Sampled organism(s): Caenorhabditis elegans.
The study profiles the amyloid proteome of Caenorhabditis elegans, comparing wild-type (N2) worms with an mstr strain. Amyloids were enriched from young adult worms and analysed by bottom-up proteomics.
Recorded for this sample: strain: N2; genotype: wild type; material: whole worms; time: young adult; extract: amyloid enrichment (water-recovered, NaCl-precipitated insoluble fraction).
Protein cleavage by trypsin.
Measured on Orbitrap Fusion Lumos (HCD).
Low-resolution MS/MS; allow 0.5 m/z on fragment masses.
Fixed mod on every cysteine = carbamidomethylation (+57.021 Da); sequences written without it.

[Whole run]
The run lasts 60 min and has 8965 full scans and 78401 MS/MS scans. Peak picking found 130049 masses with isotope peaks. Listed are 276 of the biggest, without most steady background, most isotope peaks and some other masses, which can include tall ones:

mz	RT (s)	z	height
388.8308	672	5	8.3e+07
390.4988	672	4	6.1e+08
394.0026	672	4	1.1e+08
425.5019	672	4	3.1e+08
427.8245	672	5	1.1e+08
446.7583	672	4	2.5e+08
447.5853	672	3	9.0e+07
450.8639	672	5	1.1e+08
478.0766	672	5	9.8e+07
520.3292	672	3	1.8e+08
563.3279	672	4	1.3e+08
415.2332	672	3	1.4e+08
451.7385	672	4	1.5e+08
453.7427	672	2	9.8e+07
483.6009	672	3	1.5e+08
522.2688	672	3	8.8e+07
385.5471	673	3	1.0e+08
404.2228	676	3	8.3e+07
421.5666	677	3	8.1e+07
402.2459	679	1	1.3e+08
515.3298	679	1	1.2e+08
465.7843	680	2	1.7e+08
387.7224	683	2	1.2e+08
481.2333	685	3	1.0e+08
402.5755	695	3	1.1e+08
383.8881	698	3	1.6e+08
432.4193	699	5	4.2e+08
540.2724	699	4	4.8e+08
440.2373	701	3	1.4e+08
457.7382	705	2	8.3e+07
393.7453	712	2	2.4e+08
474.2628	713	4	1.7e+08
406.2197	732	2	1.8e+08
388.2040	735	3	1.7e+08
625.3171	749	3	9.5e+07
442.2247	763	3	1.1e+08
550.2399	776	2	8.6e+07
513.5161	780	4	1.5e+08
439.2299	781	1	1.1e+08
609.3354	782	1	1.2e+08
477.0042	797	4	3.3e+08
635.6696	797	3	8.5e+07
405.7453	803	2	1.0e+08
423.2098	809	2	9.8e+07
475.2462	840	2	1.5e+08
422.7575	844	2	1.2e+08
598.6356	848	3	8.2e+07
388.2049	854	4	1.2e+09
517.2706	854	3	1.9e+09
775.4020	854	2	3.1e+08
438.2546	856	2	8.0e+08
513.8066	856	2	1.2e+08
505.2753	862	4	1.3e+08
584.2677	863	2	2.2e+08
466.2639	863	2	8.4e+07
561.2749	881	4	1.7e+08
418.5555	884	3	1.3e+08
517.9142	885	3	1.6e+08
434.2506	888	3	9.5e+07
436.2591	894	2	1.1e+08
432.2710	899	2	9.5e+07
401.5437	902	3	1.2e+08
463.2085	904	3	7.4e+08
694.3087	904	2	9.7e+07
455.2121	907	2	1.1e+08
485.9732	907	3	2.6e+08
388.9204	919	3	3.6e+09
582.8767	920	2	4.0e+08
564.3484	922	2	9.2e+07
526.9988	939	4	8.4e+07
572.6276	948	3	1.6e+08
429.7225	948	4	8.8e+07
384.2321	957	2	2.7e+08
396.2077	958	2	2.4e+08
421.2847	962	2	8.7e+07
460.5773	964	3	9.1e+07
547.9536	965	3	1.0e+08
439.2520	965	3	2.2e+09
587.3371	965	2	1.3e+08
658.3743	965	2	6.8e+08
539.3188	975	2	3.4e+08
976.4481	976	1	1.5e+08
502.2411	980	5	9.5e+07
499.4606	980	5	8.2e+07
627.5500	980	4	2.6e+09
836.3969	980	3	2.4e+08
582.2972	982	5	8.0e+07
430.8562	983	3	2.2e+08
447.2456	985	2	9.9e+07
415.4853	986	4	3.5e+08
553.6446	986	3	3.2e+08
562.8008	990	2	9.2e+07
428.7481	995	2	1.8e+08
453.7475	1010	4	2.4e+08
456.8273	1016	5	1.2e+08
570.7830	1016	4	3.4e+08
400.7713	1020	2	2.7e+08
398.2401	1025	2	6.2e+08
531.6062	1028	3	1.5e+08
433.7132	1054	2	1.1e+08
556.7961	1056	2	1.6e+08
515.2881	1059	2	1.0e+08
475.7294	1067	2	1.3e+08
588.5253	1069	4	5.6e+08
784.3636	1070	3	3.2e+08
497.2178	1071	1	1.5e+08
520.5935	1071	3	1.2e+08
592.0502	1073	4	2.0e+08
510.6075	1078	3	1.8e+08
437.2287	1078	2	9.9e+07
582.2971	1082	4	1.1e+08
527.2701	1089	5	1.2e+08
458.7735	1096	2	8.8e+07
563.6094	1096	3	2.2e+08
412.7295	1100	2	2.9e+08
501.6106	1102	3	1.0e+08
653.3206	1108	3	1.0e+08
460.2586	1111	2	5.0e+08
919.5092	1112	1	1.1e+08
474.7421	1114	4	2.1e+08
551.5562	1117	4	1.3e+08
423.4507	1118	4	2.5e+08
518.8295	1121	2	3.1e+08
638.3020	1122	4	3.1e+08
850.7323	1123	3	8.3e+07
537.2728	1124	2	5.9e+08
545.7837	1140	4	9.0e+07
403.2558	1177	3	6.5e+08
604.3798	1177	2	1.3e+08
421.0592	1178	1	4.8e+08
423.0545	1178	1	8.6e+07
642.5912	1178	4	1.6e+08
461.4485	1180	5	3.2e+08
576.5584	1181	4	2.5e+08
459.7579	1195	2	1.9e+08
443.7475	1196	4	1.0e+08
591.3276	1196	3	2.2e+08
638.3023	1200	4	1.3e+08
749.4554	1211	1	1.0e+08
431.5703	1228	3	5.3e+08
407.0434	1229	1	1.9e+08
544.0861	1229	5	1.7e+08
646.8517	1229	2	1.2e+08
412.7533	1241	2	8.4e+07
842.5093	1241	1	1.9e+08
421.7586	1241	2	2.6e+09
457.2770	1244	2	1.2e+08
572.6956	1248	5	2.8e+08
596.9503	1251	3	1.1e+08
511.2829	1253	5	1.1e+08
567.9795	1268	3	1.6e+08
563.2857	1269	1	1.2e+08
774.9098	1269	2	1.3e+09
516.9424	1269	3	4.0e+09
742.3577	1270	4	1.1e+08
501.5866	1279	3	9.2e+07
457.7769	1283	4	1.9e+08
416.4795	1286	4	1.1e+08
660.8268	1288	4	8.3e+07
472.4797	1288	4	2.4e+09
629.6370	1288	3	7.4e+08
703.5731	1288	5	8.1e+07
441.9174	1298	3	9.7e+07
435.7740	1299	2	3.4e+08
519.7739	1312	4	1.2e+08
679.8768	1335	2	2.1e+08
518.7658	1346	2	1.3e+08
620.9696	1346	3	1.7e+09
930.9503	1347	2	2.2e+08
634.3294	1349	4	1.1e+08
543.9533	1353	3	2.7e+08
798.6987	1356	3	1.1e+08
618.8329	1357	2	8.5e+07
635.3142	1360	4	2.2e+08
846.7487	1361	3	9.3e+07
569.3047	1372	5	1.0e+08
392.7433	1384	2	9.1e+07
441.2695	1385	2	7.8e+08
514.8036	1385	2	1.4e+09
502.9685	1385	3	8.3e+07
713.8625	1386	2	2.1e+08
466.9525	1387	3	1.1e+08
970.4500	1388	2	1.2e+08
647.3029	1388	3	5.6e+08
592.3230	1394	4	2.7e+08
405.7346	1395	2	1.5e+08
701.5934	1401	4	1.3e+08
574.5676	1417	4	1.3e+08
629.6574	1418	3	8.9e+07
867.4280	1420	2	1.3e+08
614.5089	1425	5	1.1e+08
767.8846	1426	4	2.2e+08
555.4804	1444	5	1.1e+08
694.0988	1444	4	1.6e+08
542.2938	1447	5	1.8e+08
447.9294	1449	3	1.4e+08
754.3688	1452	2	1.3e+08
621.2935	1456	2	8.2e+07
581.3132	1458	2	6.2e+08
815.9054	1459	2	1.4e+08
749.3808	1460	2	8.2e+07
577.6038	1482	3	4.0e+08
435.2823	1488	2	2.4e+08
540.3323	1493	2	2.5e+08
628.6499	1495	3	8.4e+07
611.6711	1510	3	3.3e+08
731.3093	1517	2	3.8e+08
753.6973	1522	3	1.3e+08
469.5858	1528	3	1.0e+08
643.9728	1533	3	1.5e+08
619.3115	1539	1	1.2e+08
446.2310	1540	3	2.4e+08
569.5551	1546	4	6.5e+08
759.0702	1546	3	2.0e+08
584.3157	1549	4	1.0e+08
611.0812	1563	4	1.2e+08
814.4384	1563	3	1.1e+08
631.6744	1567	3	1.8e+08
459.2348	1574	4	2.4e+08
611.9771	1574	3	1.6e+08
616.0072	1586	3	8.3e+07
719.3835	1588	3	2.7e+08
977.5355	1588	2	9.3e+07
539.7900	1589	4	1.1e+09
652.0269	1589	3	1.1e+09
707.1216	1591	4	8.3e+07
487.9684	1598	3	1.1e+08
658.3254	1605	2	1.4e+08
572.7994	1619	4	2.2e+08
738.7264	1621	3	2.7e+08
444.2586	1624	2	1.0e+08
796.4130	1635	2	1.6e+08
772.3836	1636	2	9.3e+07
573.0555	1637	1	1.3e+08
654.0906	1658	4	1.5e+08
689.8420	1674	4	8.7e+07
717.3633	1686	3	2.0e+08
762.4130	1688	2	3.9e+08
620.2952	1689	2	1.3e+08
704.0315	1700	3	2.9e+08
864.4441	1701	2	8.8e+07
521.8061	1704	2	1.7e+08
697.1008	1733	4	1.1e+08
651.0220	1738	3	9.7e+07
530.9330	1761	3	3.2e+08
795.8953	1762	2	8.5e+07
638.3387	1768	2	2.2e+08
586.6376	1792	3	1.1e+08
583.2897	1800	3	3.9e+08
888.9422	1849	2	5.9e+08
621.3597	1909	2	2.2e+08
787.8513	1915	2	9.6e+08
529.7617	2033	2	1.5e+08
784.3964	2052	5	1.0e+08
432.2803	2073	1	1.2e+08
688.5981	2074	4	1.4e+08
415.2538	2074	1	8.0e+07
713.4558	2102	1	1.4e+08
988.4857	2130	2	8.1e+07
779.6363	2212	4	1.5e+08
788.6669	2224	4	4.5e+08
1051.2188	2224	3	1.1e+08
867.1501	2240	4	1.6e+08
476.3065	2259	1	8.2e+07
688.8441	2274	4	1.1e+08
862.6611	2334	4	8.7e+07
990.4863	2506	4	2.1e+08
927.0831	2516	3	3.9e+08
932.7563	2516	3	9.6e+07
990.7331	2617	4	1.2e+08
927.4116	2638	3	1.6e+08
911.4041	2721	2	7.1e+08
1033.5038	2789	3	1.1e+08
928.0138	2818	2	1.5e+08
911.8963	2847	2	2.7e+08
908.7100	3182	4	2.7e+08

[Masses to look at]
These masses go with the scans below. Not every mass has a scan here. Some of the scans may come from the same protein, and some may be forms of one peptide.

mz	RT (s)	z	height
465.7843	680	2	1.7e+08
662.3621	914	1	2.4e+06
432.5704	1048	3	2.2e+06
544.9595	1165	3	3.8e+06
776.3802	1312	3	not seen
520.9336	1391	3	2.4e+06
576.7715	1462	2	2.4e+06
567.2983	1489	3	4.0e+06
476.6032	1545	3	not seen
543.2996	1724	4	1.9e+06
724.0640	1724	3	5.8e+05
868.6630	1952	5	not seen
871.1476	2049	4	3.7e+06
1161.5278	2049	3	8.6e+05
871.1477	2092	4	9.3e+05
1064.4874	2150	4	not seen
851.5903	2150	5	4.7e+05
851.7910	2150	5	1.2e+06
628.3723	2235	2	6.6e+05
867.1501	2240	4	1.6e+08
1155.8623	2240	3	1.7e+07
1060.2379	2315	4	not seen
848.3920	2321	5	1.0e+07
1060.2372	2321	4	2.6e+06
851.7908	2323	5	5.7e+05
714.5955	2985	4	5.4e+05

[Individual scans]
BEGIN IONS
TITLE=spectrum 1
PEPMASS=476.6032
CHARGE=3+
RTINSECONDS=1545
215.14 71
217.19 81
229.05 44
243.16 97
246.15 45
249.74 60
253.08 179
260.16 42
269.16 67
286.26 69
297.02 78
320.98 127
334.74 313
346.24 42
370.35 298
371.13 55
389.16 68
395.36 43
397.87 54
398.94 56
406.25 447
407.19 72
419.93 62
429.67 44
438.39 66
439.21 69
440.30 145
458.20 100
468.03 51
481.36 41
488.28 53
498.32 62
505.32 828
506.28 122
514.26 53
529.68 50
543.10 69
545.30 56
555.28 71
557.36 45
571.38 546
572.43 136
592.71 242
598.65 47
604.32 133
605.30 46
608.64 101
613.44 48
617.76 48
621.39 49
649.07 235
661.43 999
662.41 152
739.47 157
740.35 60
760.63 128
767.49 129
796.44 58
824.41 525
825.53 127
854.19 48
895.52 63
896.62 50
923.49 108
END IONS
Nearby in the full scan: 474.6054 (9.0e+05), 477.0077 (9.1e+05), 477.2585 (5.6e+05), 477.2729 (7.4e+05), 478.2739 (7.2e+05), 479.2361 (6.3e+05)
Peptide call: MIRLGPVGVVCAR - 0.99
Source protein: Dimethylglycine dehydrogenase, mitochondrial (CELE_Y37E3.17, A0A486WV52)
Annotated peaks:
217.19	a2
246.15	y2
253.08	y4++
286.26	b5++
334.74	b6++
389.16	y3-NH3
406.25	y3
407.19	y3 M+1
458.20	y9++
488.28	y4-NH3
505.32	y4
506.28	y4 M+1
571.38	b5
572.43	b5 M+1
592.71	y11++
604.32	y5
605.30	y5 M+1
649.07	y12++
661.43	y6
662.41	y6 M+1
767.49	b7
824.41	b8
825.53	b8 M+1
923.49	b9

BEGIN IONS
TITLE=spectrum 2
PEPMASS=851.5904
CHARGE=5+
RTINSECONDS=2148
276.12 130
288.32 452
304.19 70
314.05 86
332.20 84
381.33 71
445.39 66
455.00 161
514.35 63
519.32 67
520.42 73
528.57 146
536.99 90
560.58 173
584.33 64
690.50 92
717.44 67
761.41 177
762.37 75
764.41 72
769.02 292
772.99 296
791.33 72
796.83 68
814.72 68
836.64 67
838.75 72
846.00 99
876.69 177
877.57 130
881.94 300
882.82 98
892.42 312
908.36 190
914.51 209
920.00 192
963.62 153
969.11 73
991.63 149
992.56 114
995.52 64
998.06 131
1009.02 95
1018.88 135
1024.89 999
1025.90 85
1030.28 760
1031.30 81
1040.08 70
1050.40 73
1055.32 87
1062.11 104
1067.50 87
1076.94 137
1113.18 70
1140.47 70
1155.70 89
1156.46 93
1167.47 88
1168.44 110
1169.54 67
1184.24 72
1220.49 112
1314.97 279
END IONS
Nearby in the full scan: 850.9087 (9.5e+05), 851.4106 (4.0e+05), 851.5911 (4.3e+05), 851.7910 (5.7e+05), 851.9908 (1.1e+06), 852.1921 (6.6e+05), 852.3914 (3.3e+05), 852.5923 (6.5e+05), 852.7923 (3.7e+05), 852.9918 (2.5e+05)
Peptide call: FRCPEAMFQPSFLGM(ox)ESAGIHETSYNSIMKCDIDIR - 0.85; else other - 0.15
Source protein: Actin-1 (act-1, P0DM41)
Annotated peaks:
276.12	a2
288.32	y2
304.19	b2
381.33	b6++
520.42	b8++
584.33	b9++
690.50	b5
761.41	b6
762.37	b6 M+1
764.41	y12++
791.33	y6
881.94	y23+++
892.42	b7
908.36	b15++
991.63	y16++ or y26-H2O+++
1030.28	y27+++
1050.40	y8
1076.94	y18++
1155.70	y20++
1167.47	b9
1220.49	y21++

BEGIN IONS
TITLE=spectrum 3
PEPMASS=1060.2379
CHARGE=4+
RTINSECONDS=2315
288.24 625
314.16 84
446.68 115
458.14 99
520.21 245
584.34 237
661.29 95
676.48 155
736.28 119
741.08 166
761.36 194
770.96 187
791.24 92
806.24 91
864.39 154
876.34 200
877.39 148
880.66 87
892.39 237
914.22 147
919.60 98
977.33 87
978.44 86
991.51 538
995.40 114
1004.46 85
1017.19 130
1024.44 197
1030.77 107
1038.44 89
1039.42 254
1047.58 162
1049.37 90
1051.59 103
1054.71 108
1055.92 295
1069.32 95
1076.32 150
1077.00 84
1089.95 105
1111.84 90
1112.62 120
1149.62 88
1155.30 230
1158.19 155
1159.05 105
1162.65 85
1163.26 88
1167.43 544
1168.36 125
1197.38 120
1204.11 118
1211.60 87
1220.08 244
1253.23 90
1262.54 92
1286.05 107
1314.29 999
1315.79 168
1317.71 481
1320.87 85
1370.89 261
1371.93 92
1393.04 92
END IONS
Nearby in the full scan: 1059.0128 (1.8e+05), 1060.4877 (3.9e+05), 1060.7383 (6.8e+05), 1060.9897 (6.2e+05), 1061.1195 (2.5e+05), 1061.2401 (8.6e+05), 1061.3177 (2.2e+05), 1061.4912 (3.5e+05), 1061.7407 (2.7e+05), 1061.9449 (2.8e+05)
Compared with scan 2, this peptide measures about 15.99 Da lighter. The peaks in common include that scan's b7, b8++, b9, b9++, y2, y6, y18++ and y21++.
Peptide call: FRCPEAMFQPSFLGMESAGIHETSYNSIMKCDIDIR - 0.99
Source protein: Actin-1 (act-1, P0DM41)
Annotated peaks:
288.24	y2
446.68	b7++
520.21	b8++
584.34	b9++
676.48	b11++
761.36	b6
770.96	y20+++
791.24	y6
864.39	a7
892.39	b7
919.60	y7
991.51	y16++
1039.42	b8
1055.92	p-H2O++++
1077.00	y18++
1167.43	b9
1168.36	b9 M+1
1220.08	y21++
1262.54	b22++
1286.05	y22++
1314.29	y23++
1317.71	b34+++
1370.89	y24++

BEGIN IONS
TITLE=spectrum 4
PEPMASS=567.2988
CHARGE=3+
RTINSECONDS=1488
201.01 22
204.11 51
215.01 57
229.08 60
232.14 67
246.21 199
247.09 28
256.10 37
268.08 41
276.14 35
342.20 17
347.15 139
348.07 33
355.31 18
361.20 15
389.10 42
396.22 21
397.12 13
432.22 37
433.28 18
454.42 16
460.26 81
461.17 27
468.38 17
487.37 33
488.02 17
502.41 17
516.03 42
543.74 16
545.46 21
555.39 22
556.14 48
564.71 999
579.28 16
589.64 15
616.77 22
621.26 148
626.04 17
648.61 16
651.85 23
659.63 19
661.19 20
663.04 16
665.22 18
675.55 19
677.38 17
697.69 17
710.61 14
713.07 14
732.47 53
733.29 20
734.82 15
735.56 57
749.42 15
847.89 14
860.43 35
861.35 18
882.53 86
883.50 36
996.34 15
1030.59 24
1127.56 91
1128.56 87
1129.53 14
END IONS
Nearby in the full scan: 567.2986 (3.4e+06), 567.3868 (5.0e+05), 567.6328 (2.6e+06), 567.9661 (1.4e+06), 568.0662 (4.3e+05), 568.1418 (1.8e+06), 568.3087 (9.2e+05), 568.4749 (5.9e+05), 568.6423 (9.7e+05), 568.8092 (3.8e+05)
Peptide call: ACDLIPGLQGSKVDAR - 0.99
Source protein: Dimethylglycine dehydrogenase, mitochondrial (CELE_Y37E3.17, A0A486WV52)
Annotated peaks:
204.11	a2
229.08	y2-NH3
232.14	b2
246.21	y2
347.15	b3
432.22	a4
460.26	y4 or b4
487.37	y9++
516.03	y10++
564.71	y11++
621.26	y12++ or b12++
732.47	y7
733.29	y7 M+1
860.43	y8
861.35	y8 M+1
1030.59	y10
1127.56	y11

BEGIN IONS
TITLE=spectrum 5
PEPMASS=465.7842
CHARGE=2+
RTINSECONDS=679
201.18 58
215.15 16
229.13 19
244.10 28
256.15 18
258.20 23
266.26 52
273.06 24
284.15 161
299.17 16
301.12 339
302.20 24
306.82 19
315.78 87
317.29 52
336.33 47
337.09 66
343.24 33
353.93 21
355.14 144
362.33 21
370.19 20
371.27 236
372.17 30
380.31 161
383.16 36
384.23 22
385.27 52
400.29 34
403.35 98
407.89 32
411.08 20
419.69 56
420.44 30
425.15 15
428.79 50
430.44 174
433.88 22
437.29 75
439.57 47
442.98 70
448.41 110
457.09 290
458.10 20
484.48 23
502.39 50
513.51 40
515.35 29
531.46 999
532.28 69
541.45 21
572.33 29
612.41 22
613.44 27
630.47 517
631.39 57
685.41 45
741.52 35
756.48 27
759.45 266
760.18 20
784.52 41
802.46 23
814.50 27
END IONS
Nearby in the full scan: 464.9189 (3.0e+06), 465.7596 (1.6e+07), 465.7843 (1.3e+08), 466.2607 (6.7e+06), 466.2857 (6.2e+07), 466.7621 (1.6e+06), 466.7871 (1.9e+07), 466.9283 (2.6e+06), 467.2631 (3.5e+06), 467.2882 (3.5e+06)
Peptide call: KGDVLTVAK - 0.40; else other - 0.60
Source protein: Molybdenum cofactor biosynthesis protein moc-5 (moc-5, Q20624), if the peptide is right
Annotated peaks:
284.15	b3-NH3
301.12	b3
315.78	y6++
317.29	y3
383.16	b4-NH3
457.09	p-H2O++
531.46	y5
532.28	y5 M+1
612.41	y6-H2O
613.44	y6-NH3
630.47	y6
631.39	y6 M+1
802.46	y8

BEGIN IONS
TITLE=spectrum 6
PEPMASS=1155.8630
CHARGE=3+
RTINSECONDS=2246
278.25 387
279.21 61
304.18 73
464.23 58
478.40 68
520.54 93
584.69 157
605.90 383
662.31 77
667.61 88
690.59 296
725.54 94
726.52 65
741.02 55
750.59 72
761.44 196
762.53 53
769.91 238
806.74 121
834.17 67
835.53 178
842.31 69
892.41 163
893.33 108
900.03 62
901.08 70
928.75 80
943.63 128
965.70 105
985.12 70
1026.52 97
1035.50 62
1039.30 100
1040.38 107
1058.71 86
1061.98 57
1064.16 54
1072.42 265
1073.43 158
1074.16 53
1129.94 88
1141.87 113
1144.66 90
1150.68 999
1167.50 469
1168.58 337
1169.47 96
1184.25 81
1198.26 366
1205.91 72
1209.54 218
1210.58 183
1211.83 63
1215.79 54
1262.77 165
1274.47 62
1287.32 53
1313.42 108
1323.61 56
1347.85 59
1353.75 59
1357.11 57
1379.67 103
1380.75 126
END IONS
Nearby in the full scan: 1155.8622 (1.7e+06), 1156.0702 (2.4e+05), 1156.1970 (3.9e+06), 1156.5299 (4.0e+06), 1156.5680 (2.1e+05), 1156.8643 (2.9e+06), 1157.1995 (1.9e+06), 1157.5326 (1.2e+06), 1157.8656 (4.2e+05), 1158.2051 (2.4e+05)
Against scan 3, this peptide measures about 772.36 Da lighter. Recurring here: that scan's b6, b7, b8, b8++, b9 and b9++. Moved by the same mass, divided by the ion's charge: scan 3's y21++ to 834.17 (y15++ here).
Peptide call: FRCPEAMFQPSFLGMESAGIHETSYNSIMK - 0.99
Source protein: Actin-1 (act-1, P0DM41)
Annotated peaks:
278.25	y2
304.18	b2
464.23	b3
478.40	y4
520.54	b8++
584.69	b9++
690.59	y12++ or b5
761.44	b6
762.53	b6 M+1
806.74	b13++
834.17	y15++
842.31	y7
892.41	b7
893.33	b7 M+1
943.63	y8
1039.30	b8
1072.42	y9 or b19++
1167.50	b9
1168.58	b9 M+1
1209.54	y10
1210.58	y10 M+1
1323.61	a11
1379.67	y12

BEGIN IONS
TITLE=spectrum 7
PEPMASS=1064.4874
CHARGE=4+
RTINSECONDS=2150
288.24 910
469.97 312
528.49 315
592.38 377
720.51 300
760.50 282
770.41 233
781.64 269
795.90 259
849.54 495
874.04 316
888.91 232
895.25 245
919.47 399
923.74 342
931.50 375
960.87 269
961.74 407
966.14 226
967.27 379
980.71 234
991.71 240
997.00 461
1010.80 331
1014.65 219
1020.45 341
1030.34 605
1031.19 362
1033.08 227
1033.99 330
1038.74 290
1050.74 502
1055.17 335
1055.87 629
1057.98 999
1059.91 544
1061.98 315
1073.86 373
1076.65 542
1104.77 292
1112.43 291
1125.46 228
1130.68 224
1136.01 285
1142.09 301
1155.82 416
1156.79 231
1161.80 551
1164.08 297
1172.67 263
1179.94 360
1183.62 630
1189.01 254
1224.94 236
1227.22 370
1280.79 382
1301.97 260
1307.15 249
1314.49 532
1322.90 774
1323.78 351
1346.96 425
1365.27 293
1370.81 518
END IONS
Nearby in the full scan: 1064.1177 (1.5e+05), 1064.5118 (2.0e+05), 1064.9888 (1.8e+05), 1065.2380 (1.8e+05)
Peptide call: FRCPEAM(ox)FQPSFLGMESAGIHETSYNSIMKCDIDIR via the M+1 peak - 0.75; else FRCP(ox)EAMFQPSFLGMESAGIHETSYNSIMKCDIDIR via the M+1 peak - 0.10; else other - 0.15
Source protein: Actin-1 (act-1, P0DM41)
Annotated peaks for the leading candidate:
288.24	y2
528.49	b8++
592.38	b9++
919.47	y7
991.71	y16++
1050.74	y8
1059.91	p-H2O++++
1076.65	y18++
1112.43	y19++
1155.82	y20++
1183.62	b9
1280.79	b10
1314.49	y23++
1370.81	y24++

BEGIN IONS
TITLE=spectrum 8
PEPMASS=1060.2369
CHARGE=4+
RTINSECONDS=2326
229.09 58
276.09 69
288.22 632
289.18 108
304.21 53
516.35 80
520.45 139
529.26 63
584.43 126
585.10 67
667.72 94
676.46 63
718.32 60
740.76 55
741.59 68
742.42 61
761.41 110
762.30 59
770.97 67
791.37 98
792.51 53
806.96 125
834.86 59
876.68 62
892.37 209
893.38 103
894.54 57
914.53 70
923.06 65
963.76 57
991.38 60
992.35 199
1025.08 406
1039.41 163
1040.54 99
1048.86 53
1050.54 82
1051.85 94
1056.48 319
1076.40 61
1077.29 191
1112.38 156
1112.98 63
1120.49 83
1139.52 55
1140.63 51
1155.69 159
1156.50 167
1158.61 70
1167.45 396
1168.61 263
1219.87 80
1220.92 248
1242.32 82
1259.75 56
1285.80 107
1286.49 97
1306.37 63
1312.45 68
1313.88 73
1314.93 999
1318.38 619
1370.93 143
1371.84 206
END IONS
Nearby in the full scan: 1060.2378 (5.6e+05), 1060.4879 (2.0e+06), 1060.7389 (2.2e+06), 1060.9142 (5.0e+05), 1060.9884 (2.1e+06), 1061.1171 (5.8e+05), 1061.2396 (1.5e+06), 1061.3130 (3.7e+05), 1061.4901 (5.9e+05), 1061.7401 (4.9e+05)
The same precursor as scan 3 and at about the same time. The peaks in common include scan 3's b9, b9++, b11++, y2, y6, y21++, y22++ and y24++.
Peptide call: FRCPEAMFQPSFLGMESAGIHETSYNSIMKCDIDIR - 0.99
Source protein: Actin-1 (act-1, P0DM41)
Annotated peaks:
276.09	a2
288.22	y2
304.21	b2
516.35	y4
520.45	b8++
584.43	b9++
676.46	b11++
761.41	b6
762.30	b6 M+1
791.37	y6
792.51	y6 M+1
834.86	b14++
892.37	b7
893.38	b7 M+1
923.06	y15++
992.35	y26+++
1039.41	b8
1040.54	b8 M+1
1050.54	y8
1076.40	y18++
1112.38	y19++
1120.49	b20-NH3++ or b20-H2O++
1139.52	a9
1155.69	y20++
1167.45	b9
1168.61	b9 M+1
1219.87	y21++
1285.80	y22++
1370.93	y24++

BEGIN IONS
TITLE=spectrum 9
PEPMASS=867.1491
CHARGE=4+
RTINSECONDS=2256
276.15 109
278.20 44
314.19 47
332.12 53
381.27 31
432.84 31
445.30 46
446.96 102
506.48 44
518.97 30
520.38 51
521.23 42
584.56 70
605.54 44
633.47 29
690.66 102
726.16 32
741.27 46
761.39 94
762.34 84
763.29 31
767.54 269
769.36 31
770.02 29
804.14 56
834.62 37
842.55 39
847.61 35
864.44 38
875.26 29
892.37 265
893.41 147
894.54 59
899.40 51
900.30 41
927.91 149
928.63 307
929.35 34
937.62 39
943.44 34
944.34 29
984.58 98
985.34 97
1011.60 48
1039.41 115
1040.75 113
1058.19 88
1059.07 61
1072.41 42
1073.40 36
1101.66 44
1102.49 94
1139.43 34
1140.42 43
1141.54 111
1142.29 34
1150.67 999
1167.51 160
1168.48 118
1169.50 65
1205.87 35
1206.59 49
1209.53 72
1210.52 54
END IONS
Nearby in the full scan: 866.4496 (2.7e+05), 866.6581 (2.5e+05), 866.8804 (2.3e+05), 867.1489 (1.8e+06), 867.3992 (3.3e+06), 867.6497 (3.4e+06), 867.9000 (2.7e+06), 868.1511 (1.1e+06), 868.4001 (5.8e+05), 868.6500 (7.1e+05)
Same neutral mass as scan 6, in a different charge state and at about the same time. Recurring here: that scan's b6, b7, b8, b9, y2, y7, y8 and y10.
Peptide call: FRCPEAMFQPSFLGMESAGIHETSYNSIMK - 0.99
Source protein: Actin-1 (act-1, P0DM41)
Annotated peaks:
276.15	a2
278.20	y2
381.27	b6++
446.96	b7++
690.66	y12++
761.39	b6
769.36	y14++
842.55	y7
892.37	b7
893.41	b7 M+1
899.40	y16++
927.91	y17++
943.44	y8
984.58	y18++
1039.41	b8
1058.19	y19++
1101.66	y20++
1167.51	b9
1168.48	b9 M+1
1209.53	y10
1210.52	y10 M+1

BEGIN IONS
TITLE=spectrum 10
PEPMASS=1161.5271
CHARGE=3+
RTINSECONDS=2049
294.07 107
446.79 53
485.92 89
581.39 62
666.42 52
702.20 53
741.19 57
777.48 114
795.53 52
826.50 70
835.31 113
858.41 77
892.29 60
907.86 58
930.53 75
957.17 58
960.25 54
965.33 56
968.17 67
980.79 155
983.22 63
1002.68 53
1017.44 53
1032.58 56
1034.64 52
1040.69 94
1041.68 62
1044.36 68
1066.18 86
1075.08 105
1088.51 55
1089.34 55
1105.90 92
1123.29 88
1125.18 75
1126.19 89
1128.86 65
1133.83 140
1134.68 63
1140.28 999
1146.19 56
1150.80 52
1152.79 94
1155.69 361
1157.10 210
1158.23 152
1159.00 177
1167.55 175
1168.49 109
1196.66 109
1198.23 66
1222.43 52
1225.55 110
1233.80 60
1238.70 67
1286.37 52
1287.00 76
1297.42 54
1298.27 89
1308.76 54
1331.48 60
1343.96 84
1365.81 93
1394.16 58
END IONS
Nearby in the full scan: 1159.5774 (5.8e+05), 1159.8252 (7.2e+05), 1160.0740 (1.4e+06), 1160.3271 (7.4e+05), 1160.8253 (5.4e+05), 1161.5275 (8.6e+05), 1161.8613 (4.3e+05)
Peptide call: FRCPEAMFQPSFLGMESAGIHETSYNSIM(ox)K via the M+1 peak - 0.80; else other - 0.20
Source protein: Actin-1 (act-1, P0DM41), if the peptide is right
Annotated peaks:
294.07	y2
446.79	b7++
777.48	y14++
835.31	b14++
858.41	y7
892.29	b7
1066.18	y19++
1088.51	y9
1167.55	b9
1168.49	b9 M+1
1225.55	y10

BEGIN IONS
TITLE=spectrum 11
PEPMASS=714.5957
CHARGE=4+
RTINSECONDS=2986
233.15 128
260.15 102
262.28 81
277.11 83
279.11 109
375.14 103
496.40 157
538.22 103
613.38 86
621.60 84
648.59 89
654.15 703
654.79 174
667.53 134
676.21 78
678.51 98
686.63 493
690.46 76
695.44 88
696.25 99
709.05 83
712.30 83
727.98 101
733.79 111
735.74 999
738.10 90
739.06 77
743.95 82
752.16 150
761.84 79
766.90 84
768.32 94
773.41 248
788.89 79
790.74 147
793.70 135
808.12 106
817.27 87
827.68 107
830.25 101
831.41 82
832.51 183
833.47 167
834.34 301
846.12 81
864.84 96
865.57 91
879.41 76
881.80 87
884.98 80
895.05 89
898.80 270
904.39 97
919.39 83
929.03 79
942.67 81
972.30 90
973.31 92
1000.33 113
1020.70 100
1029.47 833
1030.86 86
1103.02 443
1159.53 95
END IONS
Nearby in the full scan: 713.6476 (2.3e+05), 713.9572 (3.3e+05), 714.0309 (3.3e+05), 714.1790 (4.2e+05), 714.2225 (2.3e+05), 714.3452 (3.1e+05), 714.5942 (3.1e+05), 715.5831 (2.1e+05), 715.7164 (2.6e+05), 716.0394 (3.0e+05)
Peptide call: SGDDYLFGGFESLEKTVIREDWYK via the M+1 peak - 0.99
Source protein: Dimethylglycine dehydrogenase, mitochondrial (CELE_Y37E3.17, A0A486WV52)
Annotated peaks:
260.15	b3
375.14	b4
496.40	y3
538.22	b5
648.59	y15+++
686.63	y17+++
735.74	y18+++
773.41	y19+++
790.74	y12++
827.68	y20+++
834.34	y13++
879.41	y6-NH3
898.80	y14++
904.39	y22+++
972.30	y15++
1029.47	y17++
1103.02	y18++
1159.53	y19++

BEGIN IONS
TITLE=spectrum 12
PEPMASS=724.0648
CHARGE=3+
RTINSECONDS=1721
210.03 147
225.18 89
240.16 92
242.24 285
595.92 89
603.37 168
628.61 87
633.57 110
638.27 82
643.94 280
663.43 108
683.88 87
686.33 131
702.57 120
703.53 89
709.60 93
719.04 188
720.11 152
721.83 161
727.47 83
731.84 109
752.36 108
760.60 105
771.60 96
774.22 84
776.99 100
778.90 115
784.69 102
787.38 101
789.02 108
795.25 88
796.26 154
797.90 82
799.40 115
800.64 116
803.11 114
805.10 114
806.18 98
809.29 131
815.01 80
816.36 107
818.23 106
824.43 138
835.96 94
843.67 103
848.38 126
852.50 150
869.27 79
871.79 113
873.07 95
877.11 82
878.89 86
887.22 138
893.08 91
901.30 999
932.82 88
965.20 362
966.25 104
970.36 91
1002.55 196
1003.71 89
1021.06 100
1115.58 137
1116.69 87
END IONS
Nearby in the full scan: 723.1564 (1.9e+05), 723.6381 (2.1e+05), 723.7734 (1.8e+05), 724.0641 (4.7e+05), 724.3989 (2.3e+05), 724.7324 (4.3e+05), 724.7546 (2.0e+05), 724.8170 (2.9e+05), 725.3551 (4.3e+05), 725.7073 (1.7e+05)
Peptide call: LQKPIAFAWIDNAVGKNER - 0.99
Source protein: Dimethylglycine dehydrogenase, mitochondrial (CELE_Y37E3.17, A0A486WV52)
Annotated peaks:
225.18	b2-NH3
242.24	b2
603.37	y5
702.57	y6
760.60	y13++
784.69	b14++
796.26	y14++
852.50	y15++ or b8-NH3
877.11	b16++
901.30	y16++
965.20	y17++
1002.55	y9
1003.71	y9 M+1
1115.58	y10
1116.69	y10 M+1

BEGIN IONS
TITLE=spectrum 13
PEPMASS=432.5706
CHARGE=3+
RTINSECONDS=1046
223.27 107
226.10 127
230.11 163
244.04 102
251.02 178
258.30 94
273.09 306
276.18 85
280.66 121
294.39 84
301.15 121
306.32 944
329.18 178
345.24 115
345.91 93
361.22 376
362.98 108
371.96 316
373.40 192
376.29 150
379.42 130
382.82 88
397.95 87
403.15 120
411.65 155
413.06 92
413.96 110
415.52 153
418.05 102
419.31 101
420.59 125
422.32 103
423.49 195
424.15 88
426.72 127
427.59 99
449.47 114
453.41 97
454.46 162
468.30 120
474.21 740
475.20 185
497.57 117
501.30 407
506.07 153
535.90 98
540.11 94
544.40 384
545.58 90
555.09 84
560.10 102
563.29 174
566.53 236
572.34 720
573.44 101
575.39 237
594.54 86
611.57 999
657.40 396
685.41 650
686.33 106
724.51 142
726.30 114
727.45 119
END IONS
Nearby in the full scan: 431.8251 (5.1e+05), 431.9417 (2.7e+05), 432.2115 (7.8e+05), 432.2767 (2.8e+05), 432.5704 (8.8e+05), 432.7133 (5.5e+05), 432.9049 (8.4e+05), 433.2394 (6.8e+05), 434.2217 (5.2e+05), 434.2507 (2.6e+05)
Peptide call: TRDQAIHLWR - 0.99
Source protein: Putative NipSnap protein K02D10.1 (K02D10.1, P34492)
Annotated peaks:
258.30	b2
306.32	y4++
345.24	a3
361.22	y2
362.98	y5++
468.30	b8++
474.21	y3
475.20	y3 M+1
501.30	b4
572.34	b5
573.44	b5 M+1
611.57	y4
685.41	b6
686.33	b6 M+1
724.51	y5

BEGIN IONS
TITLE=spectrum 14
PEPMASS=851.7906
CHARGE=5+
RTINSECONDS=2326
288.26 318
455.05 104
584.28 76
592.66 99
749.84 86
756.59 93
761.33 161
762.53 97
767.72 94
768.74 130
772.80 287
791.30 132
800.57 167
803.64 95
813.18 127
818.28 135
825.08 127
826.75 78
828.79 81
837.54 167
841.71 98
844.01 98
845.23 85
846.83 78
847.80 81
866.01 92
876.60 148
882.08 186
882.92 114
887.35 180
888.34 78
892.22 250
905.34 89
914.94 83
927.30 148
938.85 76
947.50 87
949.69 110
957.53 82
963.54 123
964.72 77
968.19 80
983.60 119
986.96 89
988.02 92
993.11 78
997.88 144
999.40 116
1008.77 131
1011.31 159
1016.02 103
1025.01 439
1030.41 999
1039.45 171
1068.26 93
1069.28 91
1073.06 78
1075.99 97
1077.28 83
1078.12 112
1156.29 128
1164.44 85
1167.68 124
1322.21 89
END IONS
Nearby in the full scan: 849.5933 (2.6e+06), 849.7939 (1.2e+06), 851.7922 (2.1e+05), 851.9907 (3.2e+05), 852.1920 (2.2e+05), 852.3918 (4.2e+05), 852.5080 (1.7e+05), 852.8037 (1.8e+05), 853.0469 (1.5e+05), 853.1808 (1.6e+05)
Peptide call: FRCPEAMFQPSFLGMESAGIHETSYNSIM(ox)KCDIDIR via the M+1 peak - 0.80; else FRCPEAMFQPSFLGM(ox)ESAGIHETSYNSIMKCDIDIR via the M+1 peak - 0.10
Source protein: Actin-1 (act-1, P0DM41)
Annotated peaks for the leading candidate:
288.26	y2
584.28	b9++
749.84	b12++
761.33	b6
762.53	b6 M+1
791.30	y6
892.22	b7
1008.77	b17++
1039.45	b8
1167.68	b9
1322.21	y23++

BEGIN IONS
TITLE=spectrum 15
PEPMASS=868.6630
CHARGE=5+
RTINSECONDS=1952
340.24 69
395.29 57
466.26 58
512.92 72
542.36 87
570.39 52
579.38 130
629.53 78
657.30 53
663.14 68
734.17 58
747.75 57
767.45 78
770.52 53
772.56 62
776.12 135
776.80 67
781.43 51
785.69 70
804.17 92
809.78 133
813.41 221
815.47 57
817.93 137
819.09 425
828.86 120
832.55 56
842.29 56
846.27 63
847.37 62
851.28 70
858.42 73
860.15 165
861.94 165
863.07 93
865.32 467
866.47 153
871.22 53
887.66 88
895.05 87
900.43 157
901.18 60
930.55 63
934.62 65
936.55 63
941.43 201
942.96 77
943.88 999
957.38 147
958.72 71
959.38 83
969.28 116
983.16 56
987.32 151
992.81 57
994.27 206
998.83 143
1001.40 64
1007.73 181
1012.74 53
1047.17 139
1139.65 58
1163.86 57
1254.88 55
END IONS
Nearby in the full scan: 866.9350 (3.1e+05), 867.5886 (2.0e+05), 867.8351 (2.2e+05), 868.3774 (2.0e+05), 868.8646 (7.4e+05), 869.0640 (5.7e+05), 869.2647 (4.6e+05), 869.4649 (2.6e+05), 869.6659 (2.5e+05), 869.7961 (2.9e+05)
Peptide call: LSGHALPVVVVEHQYAVLTPNKTPGPTPAIIDHDSTFYVR - 0.99
Source protein: Dimethylglycine dehydrogenase, mitochondrial (CELE_Y37E3.17, A0A486WV52)
Annotated peaks:
395.29	b4
466.26	b5
512.92	y8++
570.39	y9++
579.38	b6
767.45	y13++
772.56	y6
776.12	y21+++
809.78	y22+++
815.47	b15++
817.93	y14++
819.09	b23+++
865.32	p-H2O^5
887.66	y7
895.05	y16++
900.43	b17++
943.88	y17++
957.38	b18++
994.27	y18++
1007.73	b19++
1047.17	y28+++ or b20-H2O++
1139.65	y9
1163.86	y21++

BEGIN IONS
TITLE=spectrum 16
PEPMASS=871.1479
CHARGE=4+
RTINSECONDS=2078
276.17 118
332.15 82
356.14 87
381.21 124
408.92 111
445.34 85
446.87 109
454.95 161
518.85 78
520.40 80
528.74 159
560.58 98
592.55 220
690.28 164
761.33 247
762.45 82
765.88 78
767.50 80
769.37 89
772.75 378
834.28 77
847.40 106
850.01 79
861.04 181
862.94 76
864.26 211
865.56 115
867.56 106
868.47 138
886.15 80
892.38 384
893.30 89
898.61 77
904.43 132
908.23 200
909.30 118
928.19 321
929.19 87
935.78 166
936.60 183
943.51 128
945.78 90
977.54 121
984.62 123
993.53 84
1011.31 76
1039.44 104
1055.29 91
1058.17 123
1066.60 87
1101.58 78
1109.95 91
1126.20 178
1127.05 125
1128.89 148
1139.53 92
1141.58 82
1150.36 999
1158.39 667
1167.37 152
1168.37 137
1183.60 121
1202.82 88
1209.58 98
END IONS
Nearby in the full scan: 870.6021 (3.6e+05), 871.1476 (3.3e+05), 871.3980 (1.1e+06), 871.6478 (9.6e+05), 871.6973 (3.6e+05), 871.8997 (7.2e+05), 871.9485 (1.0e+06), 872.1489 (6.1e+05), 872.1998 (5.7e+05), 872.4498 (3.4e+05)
Against scan 9, this peptide measures about 16.00 Da heavier. Shared peaks include scan 9's b6, b6++, b7, b7++, b8, y8, y10 and y14++. Moved by the same mass, divided by the ion's charge: scan 9's y20++ to 1109.95.
Peptide call: FRCPEAMFQPSFLGM(ox)ESAGIHETSYNSIMK - 0.60; else FRCPEAM(ox)FQPSFLGMESAGIHETSYNSIMK - 0.20; else FRCPEAMFQP(ox)SFLGMESAGIHETSYNSIMK - 0.10
Source protein: Actin-1 (act-1, P0DM41)
Annotated peaks for the leading candidate:
276.17	a2
381.21	b6++
446.87	b7++
520.40	b8++
690.28	b5
761.33	b6
762.45	b6 M+1
769.37	y14++
772.75	y21+++
834.28	y15++
892.38	b7
893.30	b7 M+1
898.61	y16-H2O++
943.51	y8
1039.44	b8
1109.95	y20++
1139.53	a9
1158.39	y21++
1209.58	y10

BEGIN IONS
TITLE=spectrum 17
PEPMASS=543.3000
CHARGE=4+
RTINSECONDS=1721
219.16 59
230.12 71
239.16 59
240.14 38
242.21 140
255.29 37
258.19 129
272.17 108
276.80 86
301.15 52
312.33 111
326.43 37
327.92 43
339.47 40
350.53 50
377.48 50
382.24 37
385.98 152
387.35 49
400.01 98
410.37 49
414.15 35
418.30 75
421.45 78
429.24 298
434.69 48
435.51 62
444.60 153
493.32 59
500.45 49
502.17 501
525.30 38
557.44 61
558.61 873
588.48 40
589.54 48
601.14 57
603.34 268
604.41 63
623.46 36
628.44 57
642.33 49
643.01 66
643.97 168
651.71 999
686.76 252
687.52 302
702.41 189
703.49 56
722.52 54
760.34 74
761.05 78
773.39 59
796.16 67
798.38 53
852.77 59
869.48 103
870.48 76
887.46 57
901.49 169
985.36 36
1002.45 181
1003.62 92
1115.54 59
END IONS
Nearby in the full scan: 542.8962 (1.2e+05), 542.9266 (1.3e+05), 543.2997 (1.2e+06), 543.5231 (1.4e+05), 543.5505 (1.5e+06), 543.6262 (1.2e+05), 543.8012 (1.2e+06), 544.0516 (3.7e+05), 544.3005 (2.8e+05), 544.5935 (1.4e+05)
The same neutral mass as scan 12, at another charge and at about the same time. The peaks in common include that scan's b2, y5, y6, y9, y10, y13++ and y14++.
Peptide call: LQKPIAFAWIDNAVGKNER - 0.99
Source protein: Dimethylglycine dehydrogenase, mitochondrial (CELE_Y37E3.17, A0A486WV52)
Annotated peaks:
242.21	b2
400.01	b7++
418.30	y3
444.60	y8++
502.17	y9++
558.61	y10++
603.34	y5
604.41	y5 M+1
643.97	y17+++
651.71	y11++
686.76	y12++ or y18+++
702.41	y6
703.49	y6 M+1
760.34	y13++
773.39	y7
796.16	y14++
798.38	b7
869.48	b8 or y8-H2O
887.46	y8
1002.45	y9
1003.62	y9 M+1
1115.54	y10

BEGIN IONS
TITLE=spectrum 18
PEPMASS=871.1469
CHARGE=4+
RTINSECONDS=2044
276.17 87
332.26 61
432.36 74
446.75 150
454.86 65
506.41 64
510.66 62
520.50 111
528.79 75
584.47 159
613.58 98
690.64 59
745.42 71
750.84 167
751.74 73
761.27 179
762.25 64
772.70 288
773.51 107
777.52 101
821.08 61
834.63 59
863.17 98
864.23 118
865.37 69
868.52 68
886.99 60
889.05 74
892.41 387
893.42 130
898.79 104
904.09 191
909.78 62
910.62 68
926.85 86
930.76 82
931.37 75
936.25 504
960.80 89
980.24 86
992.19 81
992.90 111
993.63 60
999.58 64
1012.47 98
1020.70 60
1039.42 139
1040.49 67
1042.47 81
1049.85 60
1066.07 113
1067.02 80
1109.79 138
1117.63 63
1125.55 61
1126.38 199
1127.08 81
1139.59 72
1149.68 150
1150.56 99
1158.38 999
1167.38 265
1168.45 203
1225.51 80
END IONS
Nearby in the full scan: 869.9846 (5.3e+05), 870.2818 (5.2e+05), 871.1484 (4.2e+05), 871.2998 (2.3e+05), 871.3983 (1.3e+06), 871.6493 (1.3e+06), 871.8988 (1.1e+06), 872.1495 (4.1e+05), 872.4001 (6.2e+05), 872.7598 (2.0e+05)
Compared with scan 9, the neutral mass is about 15.99 Da heavier. Recurring here: scan 9's b6, b7, b7++, b8 and b9. Moved by the same mass, divided by the ion's charge: that scan's y10 to 1225.51, y14++ to 777.52, y17++ to 936.25, y18++ to 992.90, y19++ to 1066.07.
Peptide call: FRCPEAMFQPSFLGMESAGIHETSYNSIM(ox)K - 0.85; else other - 0.15
Source protein: Actin-1 (act-1, P0DM41)
Annotated peaks:
276.17	a2 or y2-H2O
446.75	b7++
520.50	b8++
584.47	b9++
613.58	y10++
761.27	b6
762.25	b6 M+1
772.70	y21+++
777.52	y14++
864.23	y23+++ or a7
892.41	b7
893.42	b7 M+1
926.85	y17-H2O++
936.25	y17++
992.90	y18++
999.58	b17-H2O++
1039.42	b8
1040.49	b8 M+1
1066.07	y19++
1109.79	y20++
1158.38	y21++
1167.38	b9
1168.45	b9 M+1
1225.51	y10

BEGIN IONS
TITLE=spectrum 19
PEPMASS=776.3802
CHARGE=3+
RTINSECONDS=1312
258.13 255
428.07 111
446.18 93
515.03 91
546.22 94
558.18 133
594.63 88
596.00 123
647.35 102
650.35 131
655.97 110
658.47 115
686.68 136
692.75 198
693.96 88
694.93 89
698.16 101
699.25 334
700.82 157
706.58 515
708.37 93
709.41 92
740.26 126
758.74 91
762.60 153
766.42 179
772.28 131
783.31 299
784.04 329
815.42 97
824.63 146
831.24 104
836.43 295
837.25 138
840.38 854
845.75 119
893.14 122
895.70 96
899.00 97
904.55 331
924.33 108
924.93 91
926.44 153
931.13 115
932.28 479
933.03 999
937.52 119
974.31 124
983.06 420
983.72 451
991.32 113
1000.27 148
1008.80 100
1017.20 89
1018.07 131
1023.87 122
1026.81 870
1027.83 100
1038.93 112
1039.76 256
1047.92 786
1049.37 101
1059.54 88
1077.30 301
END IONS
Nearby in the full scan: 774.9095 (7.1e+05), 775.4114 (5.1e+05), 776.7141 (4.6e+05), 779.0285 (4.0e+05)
Peptide call: SSTSTGQLSYELFHNRAETAK - 0.99
Source protein: Dimethylglycine dehydrogenase, mitochondrial (CELE_Y37E3.17, A0A486WV52)
Annotated peaks:
258.13	b3-H2O
446.18	b5-H2O
655.97	y17+++
658.47	y11++
740.26	y12++
783.31	y13++
840.38	y14++
926.44	y8
932.28	y16++
983.06	y17++
1026.81	y18++
1077.30	y19++

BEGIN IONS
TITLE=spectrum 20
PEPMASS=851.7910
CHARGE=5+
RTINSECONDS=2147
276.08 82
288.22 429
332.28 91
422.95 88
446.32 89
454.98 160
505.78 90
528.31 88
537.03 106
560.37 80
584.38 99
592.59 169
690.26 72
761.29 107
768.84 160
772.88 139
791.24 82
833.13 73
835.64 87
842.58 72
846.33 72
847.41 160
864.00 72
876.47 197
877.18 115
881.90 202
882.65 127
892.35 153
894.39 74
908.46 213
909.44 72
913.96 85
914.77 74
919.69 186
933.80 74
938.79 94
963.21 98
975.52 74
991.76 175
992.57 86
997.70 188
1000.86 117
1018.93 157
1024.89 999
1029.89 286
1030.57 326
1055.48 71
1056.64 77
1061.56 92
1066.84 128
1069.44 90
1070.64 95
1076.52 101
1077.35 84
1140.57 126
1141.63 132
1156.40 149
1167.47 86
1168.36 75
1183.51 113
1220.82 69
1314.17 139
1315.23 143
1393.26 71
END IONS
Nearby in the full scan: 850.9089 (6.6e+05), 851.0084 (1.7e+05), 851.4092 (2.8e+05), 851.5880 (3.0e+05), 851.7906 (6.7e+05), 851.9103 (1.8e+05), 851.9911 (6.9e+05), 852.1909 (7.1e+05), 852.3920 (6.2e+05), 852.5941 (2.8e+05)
Peptide call: FRCPEAM(ox)FQPSFLGMESAGIHETSYNSIMKCDIDIR via the M+1 peak - 0.70; else FRCPEAMFQP(ox)SFLGMESAGIHETSYNSIMKCDIDIR via the M+1 peak - 0.10; else FRCPEAMFQPSFLGM(ox)ESAGIHETSYNSIMKCDIDIR via the M+1 peak - 0.05; else other - 0.15
Source protein: Actin-1 (act-1, P0DM41)
Annotated peaks for the leading candidate:
288.22	y2
446.32	b3-H2O
454.98	b7++
528.31	b8++
592.59	b9++
690.26	b5
761.29	b6
791.24	y6
847.41	b22+++
919.69	y7
991.76	y16++
1024.89	y27+++
1055.48	b8
1076.52	y18++
1183.51	b9
1314.17	y23++

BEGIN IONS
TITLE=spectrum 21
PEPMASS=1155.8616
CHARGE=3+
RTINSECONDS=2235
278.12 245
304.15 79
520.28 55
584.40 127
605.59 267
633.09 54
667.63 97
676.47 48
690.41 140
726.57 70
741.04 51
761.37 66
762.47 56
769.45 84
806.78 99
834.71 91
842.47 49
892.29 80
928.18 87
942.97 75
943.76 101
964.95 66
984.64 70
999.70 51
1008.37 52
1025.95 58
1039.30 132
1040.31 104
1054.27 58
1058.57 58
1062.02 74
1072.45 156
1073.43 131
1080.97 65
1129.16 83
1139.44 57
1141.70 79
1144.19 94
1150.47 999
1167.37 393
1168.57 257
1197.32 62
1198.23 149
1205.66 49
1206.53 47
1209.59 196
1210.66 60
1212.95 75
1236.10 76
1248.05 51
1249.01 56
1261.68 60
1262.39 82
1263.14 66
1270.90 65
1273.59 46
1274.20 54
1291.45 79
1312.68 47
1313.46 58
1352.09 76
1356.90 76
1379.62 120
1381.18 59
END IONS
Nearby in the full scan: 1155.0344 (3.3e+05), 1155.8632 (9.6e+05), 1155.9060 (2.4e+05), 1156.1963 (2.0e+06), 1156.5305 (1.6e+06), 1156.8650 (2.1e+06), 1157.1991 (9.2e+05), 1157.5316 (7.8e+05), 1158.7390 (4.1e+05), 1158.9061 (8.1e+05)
The same precursor as scan 6 and at about the same time. The peaks in common include scan 6's b8++, b9, b9++, b13++, y2, y7, y10 and y12.
Peptide call: FRCPEAMFQPSFLGMESAGIHETSYNSIMK - 0.99
Source protein: Actin-1 (act-1, P0DM41)
Annotated peaks:
278.12	y2
304.15	b2
520.28	b8++
584.40	b9++
605.59	y10++
676.47	b11++
690.41	b5 or y12++
761.37	b6
769.45	y14++
806.78	b13++
834.71	b14++
842.47	y7
892.29	b7
928.18	y17++
964.95	b16++
984.64	y18++
1008.37	b17++
1039.30	b8
1040.31	b8 M+1
1072.45	y9 or b19++
1129.16	b20++
1167.37	b9
1168.57	b9 M+1
1209.59	y10
1210.66	y10 M+1
1262.39	b22++
1312.68	b23++
1379.62	y12

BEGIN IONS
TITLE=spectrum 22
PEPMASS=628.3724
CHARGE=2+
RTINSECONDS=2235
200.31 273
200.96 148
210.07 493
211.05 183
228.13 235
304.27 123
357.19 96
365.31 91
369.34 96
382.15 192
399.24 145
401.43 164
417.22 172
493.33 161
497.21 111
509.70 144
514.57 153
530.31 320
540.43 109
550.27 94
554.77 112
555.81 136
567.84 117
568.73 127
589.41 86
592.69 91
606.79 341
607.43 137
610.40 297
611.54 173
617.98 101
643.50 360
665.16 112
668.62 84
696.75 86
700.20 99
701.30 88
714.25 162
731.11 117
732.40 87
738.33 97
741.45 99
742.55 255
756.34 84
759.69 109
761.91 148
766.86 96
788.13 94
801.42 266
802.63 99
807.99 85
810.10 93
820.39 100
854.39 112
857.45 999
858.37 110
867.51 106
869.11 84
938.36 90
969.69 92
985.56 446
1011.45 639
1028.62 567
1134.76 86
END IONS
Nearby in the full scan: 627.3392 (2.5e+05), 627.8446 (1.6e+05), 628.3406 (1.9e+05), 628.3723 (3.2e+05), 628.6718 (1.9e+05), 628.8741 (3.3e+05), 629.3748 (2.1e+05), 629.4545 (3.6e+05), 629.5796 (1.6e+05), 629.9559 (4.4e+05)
Peptide call: NIK(carb)DVLLLER - 0.90
Source protein: Dimethylglycine dehydrogenase, mitochondrial (CELE_Y37E3.17, A0A486WV52)
Annotated peaks:
210.07	b2-H2O
228.13	b2
304.27	y2
382.15	b3-NH3
399.24	b3
417.22	y3
497.21	b4-NH3
530.31	y4
643.50	y5
742.55	y6
857.45	y7
858.37	y7 M+1
1028.62	y8

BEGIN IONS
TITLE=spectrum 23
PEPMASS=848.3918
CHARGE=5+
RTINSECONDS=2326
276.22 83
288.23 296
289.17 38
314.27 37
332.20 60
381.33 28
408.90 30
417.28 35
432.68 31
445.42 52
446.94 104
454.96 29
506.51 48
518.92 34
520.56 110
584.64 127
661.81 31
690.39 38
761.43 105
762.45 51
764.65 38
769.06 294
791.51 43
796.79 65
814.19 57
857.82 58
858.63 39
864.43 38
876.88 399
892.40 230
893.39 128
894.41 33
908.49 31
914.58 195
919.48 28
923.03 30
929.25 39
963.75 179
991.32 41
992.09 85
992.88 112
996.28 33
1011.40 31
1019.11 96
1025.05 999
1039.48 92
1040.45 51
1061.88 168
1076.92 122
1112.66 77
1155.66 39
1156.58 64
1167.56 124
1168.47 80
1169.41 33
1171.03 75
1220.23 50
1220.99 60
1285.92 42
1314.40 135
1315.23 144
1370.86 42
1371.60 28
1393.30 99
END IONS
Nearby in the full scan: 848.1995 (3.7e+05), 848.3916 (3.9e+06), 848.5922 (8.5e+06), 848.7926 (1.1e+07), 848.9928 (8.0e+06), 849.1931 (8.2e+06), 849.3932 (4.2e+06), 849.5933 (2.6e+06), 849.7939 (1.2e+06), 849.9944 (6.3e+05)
The same neutral mass as scan 3, in a different charge state and at about the same time. Shared peaks include that scan's b9++, y2, y6, y7, y18++, y21++, y23++ and y24++.
Peptide call: FRCPEAMFQPSFLGMESAGIHETSYNSIMKCDIDIR - 0.99
Source protein: Actin-1 (act-1, P0DM41)
Annotated peaks:
276.22	a2
288.23	y2
381.33	b6++
446.94	b7++
520.56	b8++
584.64	b9++
690.39	b5
761.43	b6
762.45	b6 M+1
791.51	y6
864.43	a7
876.88	y23+++
892.40	b7
893.39	b7 M+1
919.48	y7
923.03	y15++
1039.48	b8
1040.45	b8 M+1
1076.92	y18++
1155.66	y20++
1167.56	b9
1168.47	b9 M+1
1220.23	y21++
1314.40	y23++
1370.86	y24++

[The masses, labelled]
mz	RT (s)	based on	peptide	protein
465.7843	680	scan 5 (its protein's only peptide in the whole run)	KGDVLTVAK (only a guess)	moc-5, if the peptide is right (rests on one peptide)
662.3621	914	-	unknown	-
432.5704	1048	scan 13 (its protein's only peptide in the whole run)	TRDQAIHLWR	K02D10.1 (rests on one peptide)
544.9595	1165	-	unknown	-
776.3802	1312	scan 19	SSTSTGQLSYELFHNRAETAK	Dimethylglycine dehydrogenase, mitochondrial (A0A486WV52)
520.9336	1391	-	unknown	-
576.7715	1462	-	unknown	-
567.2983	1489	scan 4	ACDLIPGLQGSKVDAR	Dimethylglycine dehydrogenase, mitochondrial (A0A486WV52)
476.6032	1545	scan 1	MIRLGPVGVVCAR	Dimethylglycine dehydrogenase, mitochondrial (A0A486WV52)
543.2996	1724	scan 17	LQKPIAFAWIDNAVGKNER	Dimethylglycine dehydrogenase, mitochondrial (A0A486WV52)
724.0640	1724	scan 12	LQKPIAFAWIDNAVGKNER	Dimethylglycine dehydrogenase, mitochondrial (A0A486WV52)
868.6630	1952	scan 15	LSGHALPVVVVEHQYAVLTPNKTPGPTPAIIDHDSTFYVR	Dimethylglycine dehydrogenase, mitochondrial (A0A486WV52)
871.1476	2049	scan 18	FRCPEAMFQPSFLGMESAGIHETSYNSIM(ox)K	act-1
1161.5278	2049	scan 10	FRCPEAMFQPSFLGMESAGIHETSYNSIM(ox)K via the M+1 peak (uncertain)	act-1, if the peptide is right
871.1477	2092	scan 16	FRCPEAMFQPSFLGM(ox)ESAGIHETSYNSIMK (site uncertain)	act-1
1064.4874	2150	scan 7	FRCPEAM(ox)FQPSFLGMESAGIHETSYNSIMKCDIDIR via the M+1 peak (site uncertain)	act-1
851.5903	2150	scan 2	FRCPEAMFQPSFLGM(ox)ESAGIHETSYNSIMKCDIDIR	act-1
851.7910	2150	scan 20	FRCPEAM(ox)FQPSFLGMESAGIHETSYNSIMKCDIDIR via the M+1 peak (site uncertain)	act-1
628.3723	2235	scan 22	NIK(carb)DVLLLER	Dimethylglycine dehydrogenase, mitochondrial (A0A486WV52)
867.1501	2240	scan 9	FRCPEAMFQPSFLGMESAGIHETSYNSIMK	act-1
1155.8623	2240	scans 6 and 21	FRCPEAMFQPSFLGMESAGIHETSYNSIMK	act-1
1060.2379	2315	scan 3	FRCPEAMFQPSFLGMESAGIHETSYNSIMKCDIDIR	act-1
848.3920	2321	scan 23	FRCPEAMFQPSFLGMESAGIHETSYNSIMKCDIDIR	act-1
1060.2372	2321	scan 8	FRCPEAMFQPSFLGMESAGIHETSYNSIMKCDIDIR	act-1
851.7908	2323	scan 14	FRCPEAMFQPSFLGMESAGIHETSYNSIM(ox)KCDIDIR via the M+1 peak (site uncertain)	act-1
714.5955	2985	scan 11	SGDDYLFGGFESLEKTVIREDWYK via the M+1 peak	Dimethylglycine dehydrogenase, mitochondrial (A0A486WV52)

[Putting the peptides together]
- Scans 1, 4, 11, 12, 15, 17, 19 and 22: 7 peptides of Dimethylglycine dehydrogenase, mitochondrial (CELE_Y37E3.17, A0A486WV52). These scans cover residues 50-59, 244-283, 285-308, 333-348, 631-664 and 791-809 of its 833 residues.
- Scans 2, 3, 6, 7, 8, 9, 14, 16, 18, 20, 21 and 23: 2 peptides of Actin-1 (act-1, P0DM41). These scans cover residues 256-291 of its 376 residues. Scan 10 may belong here too.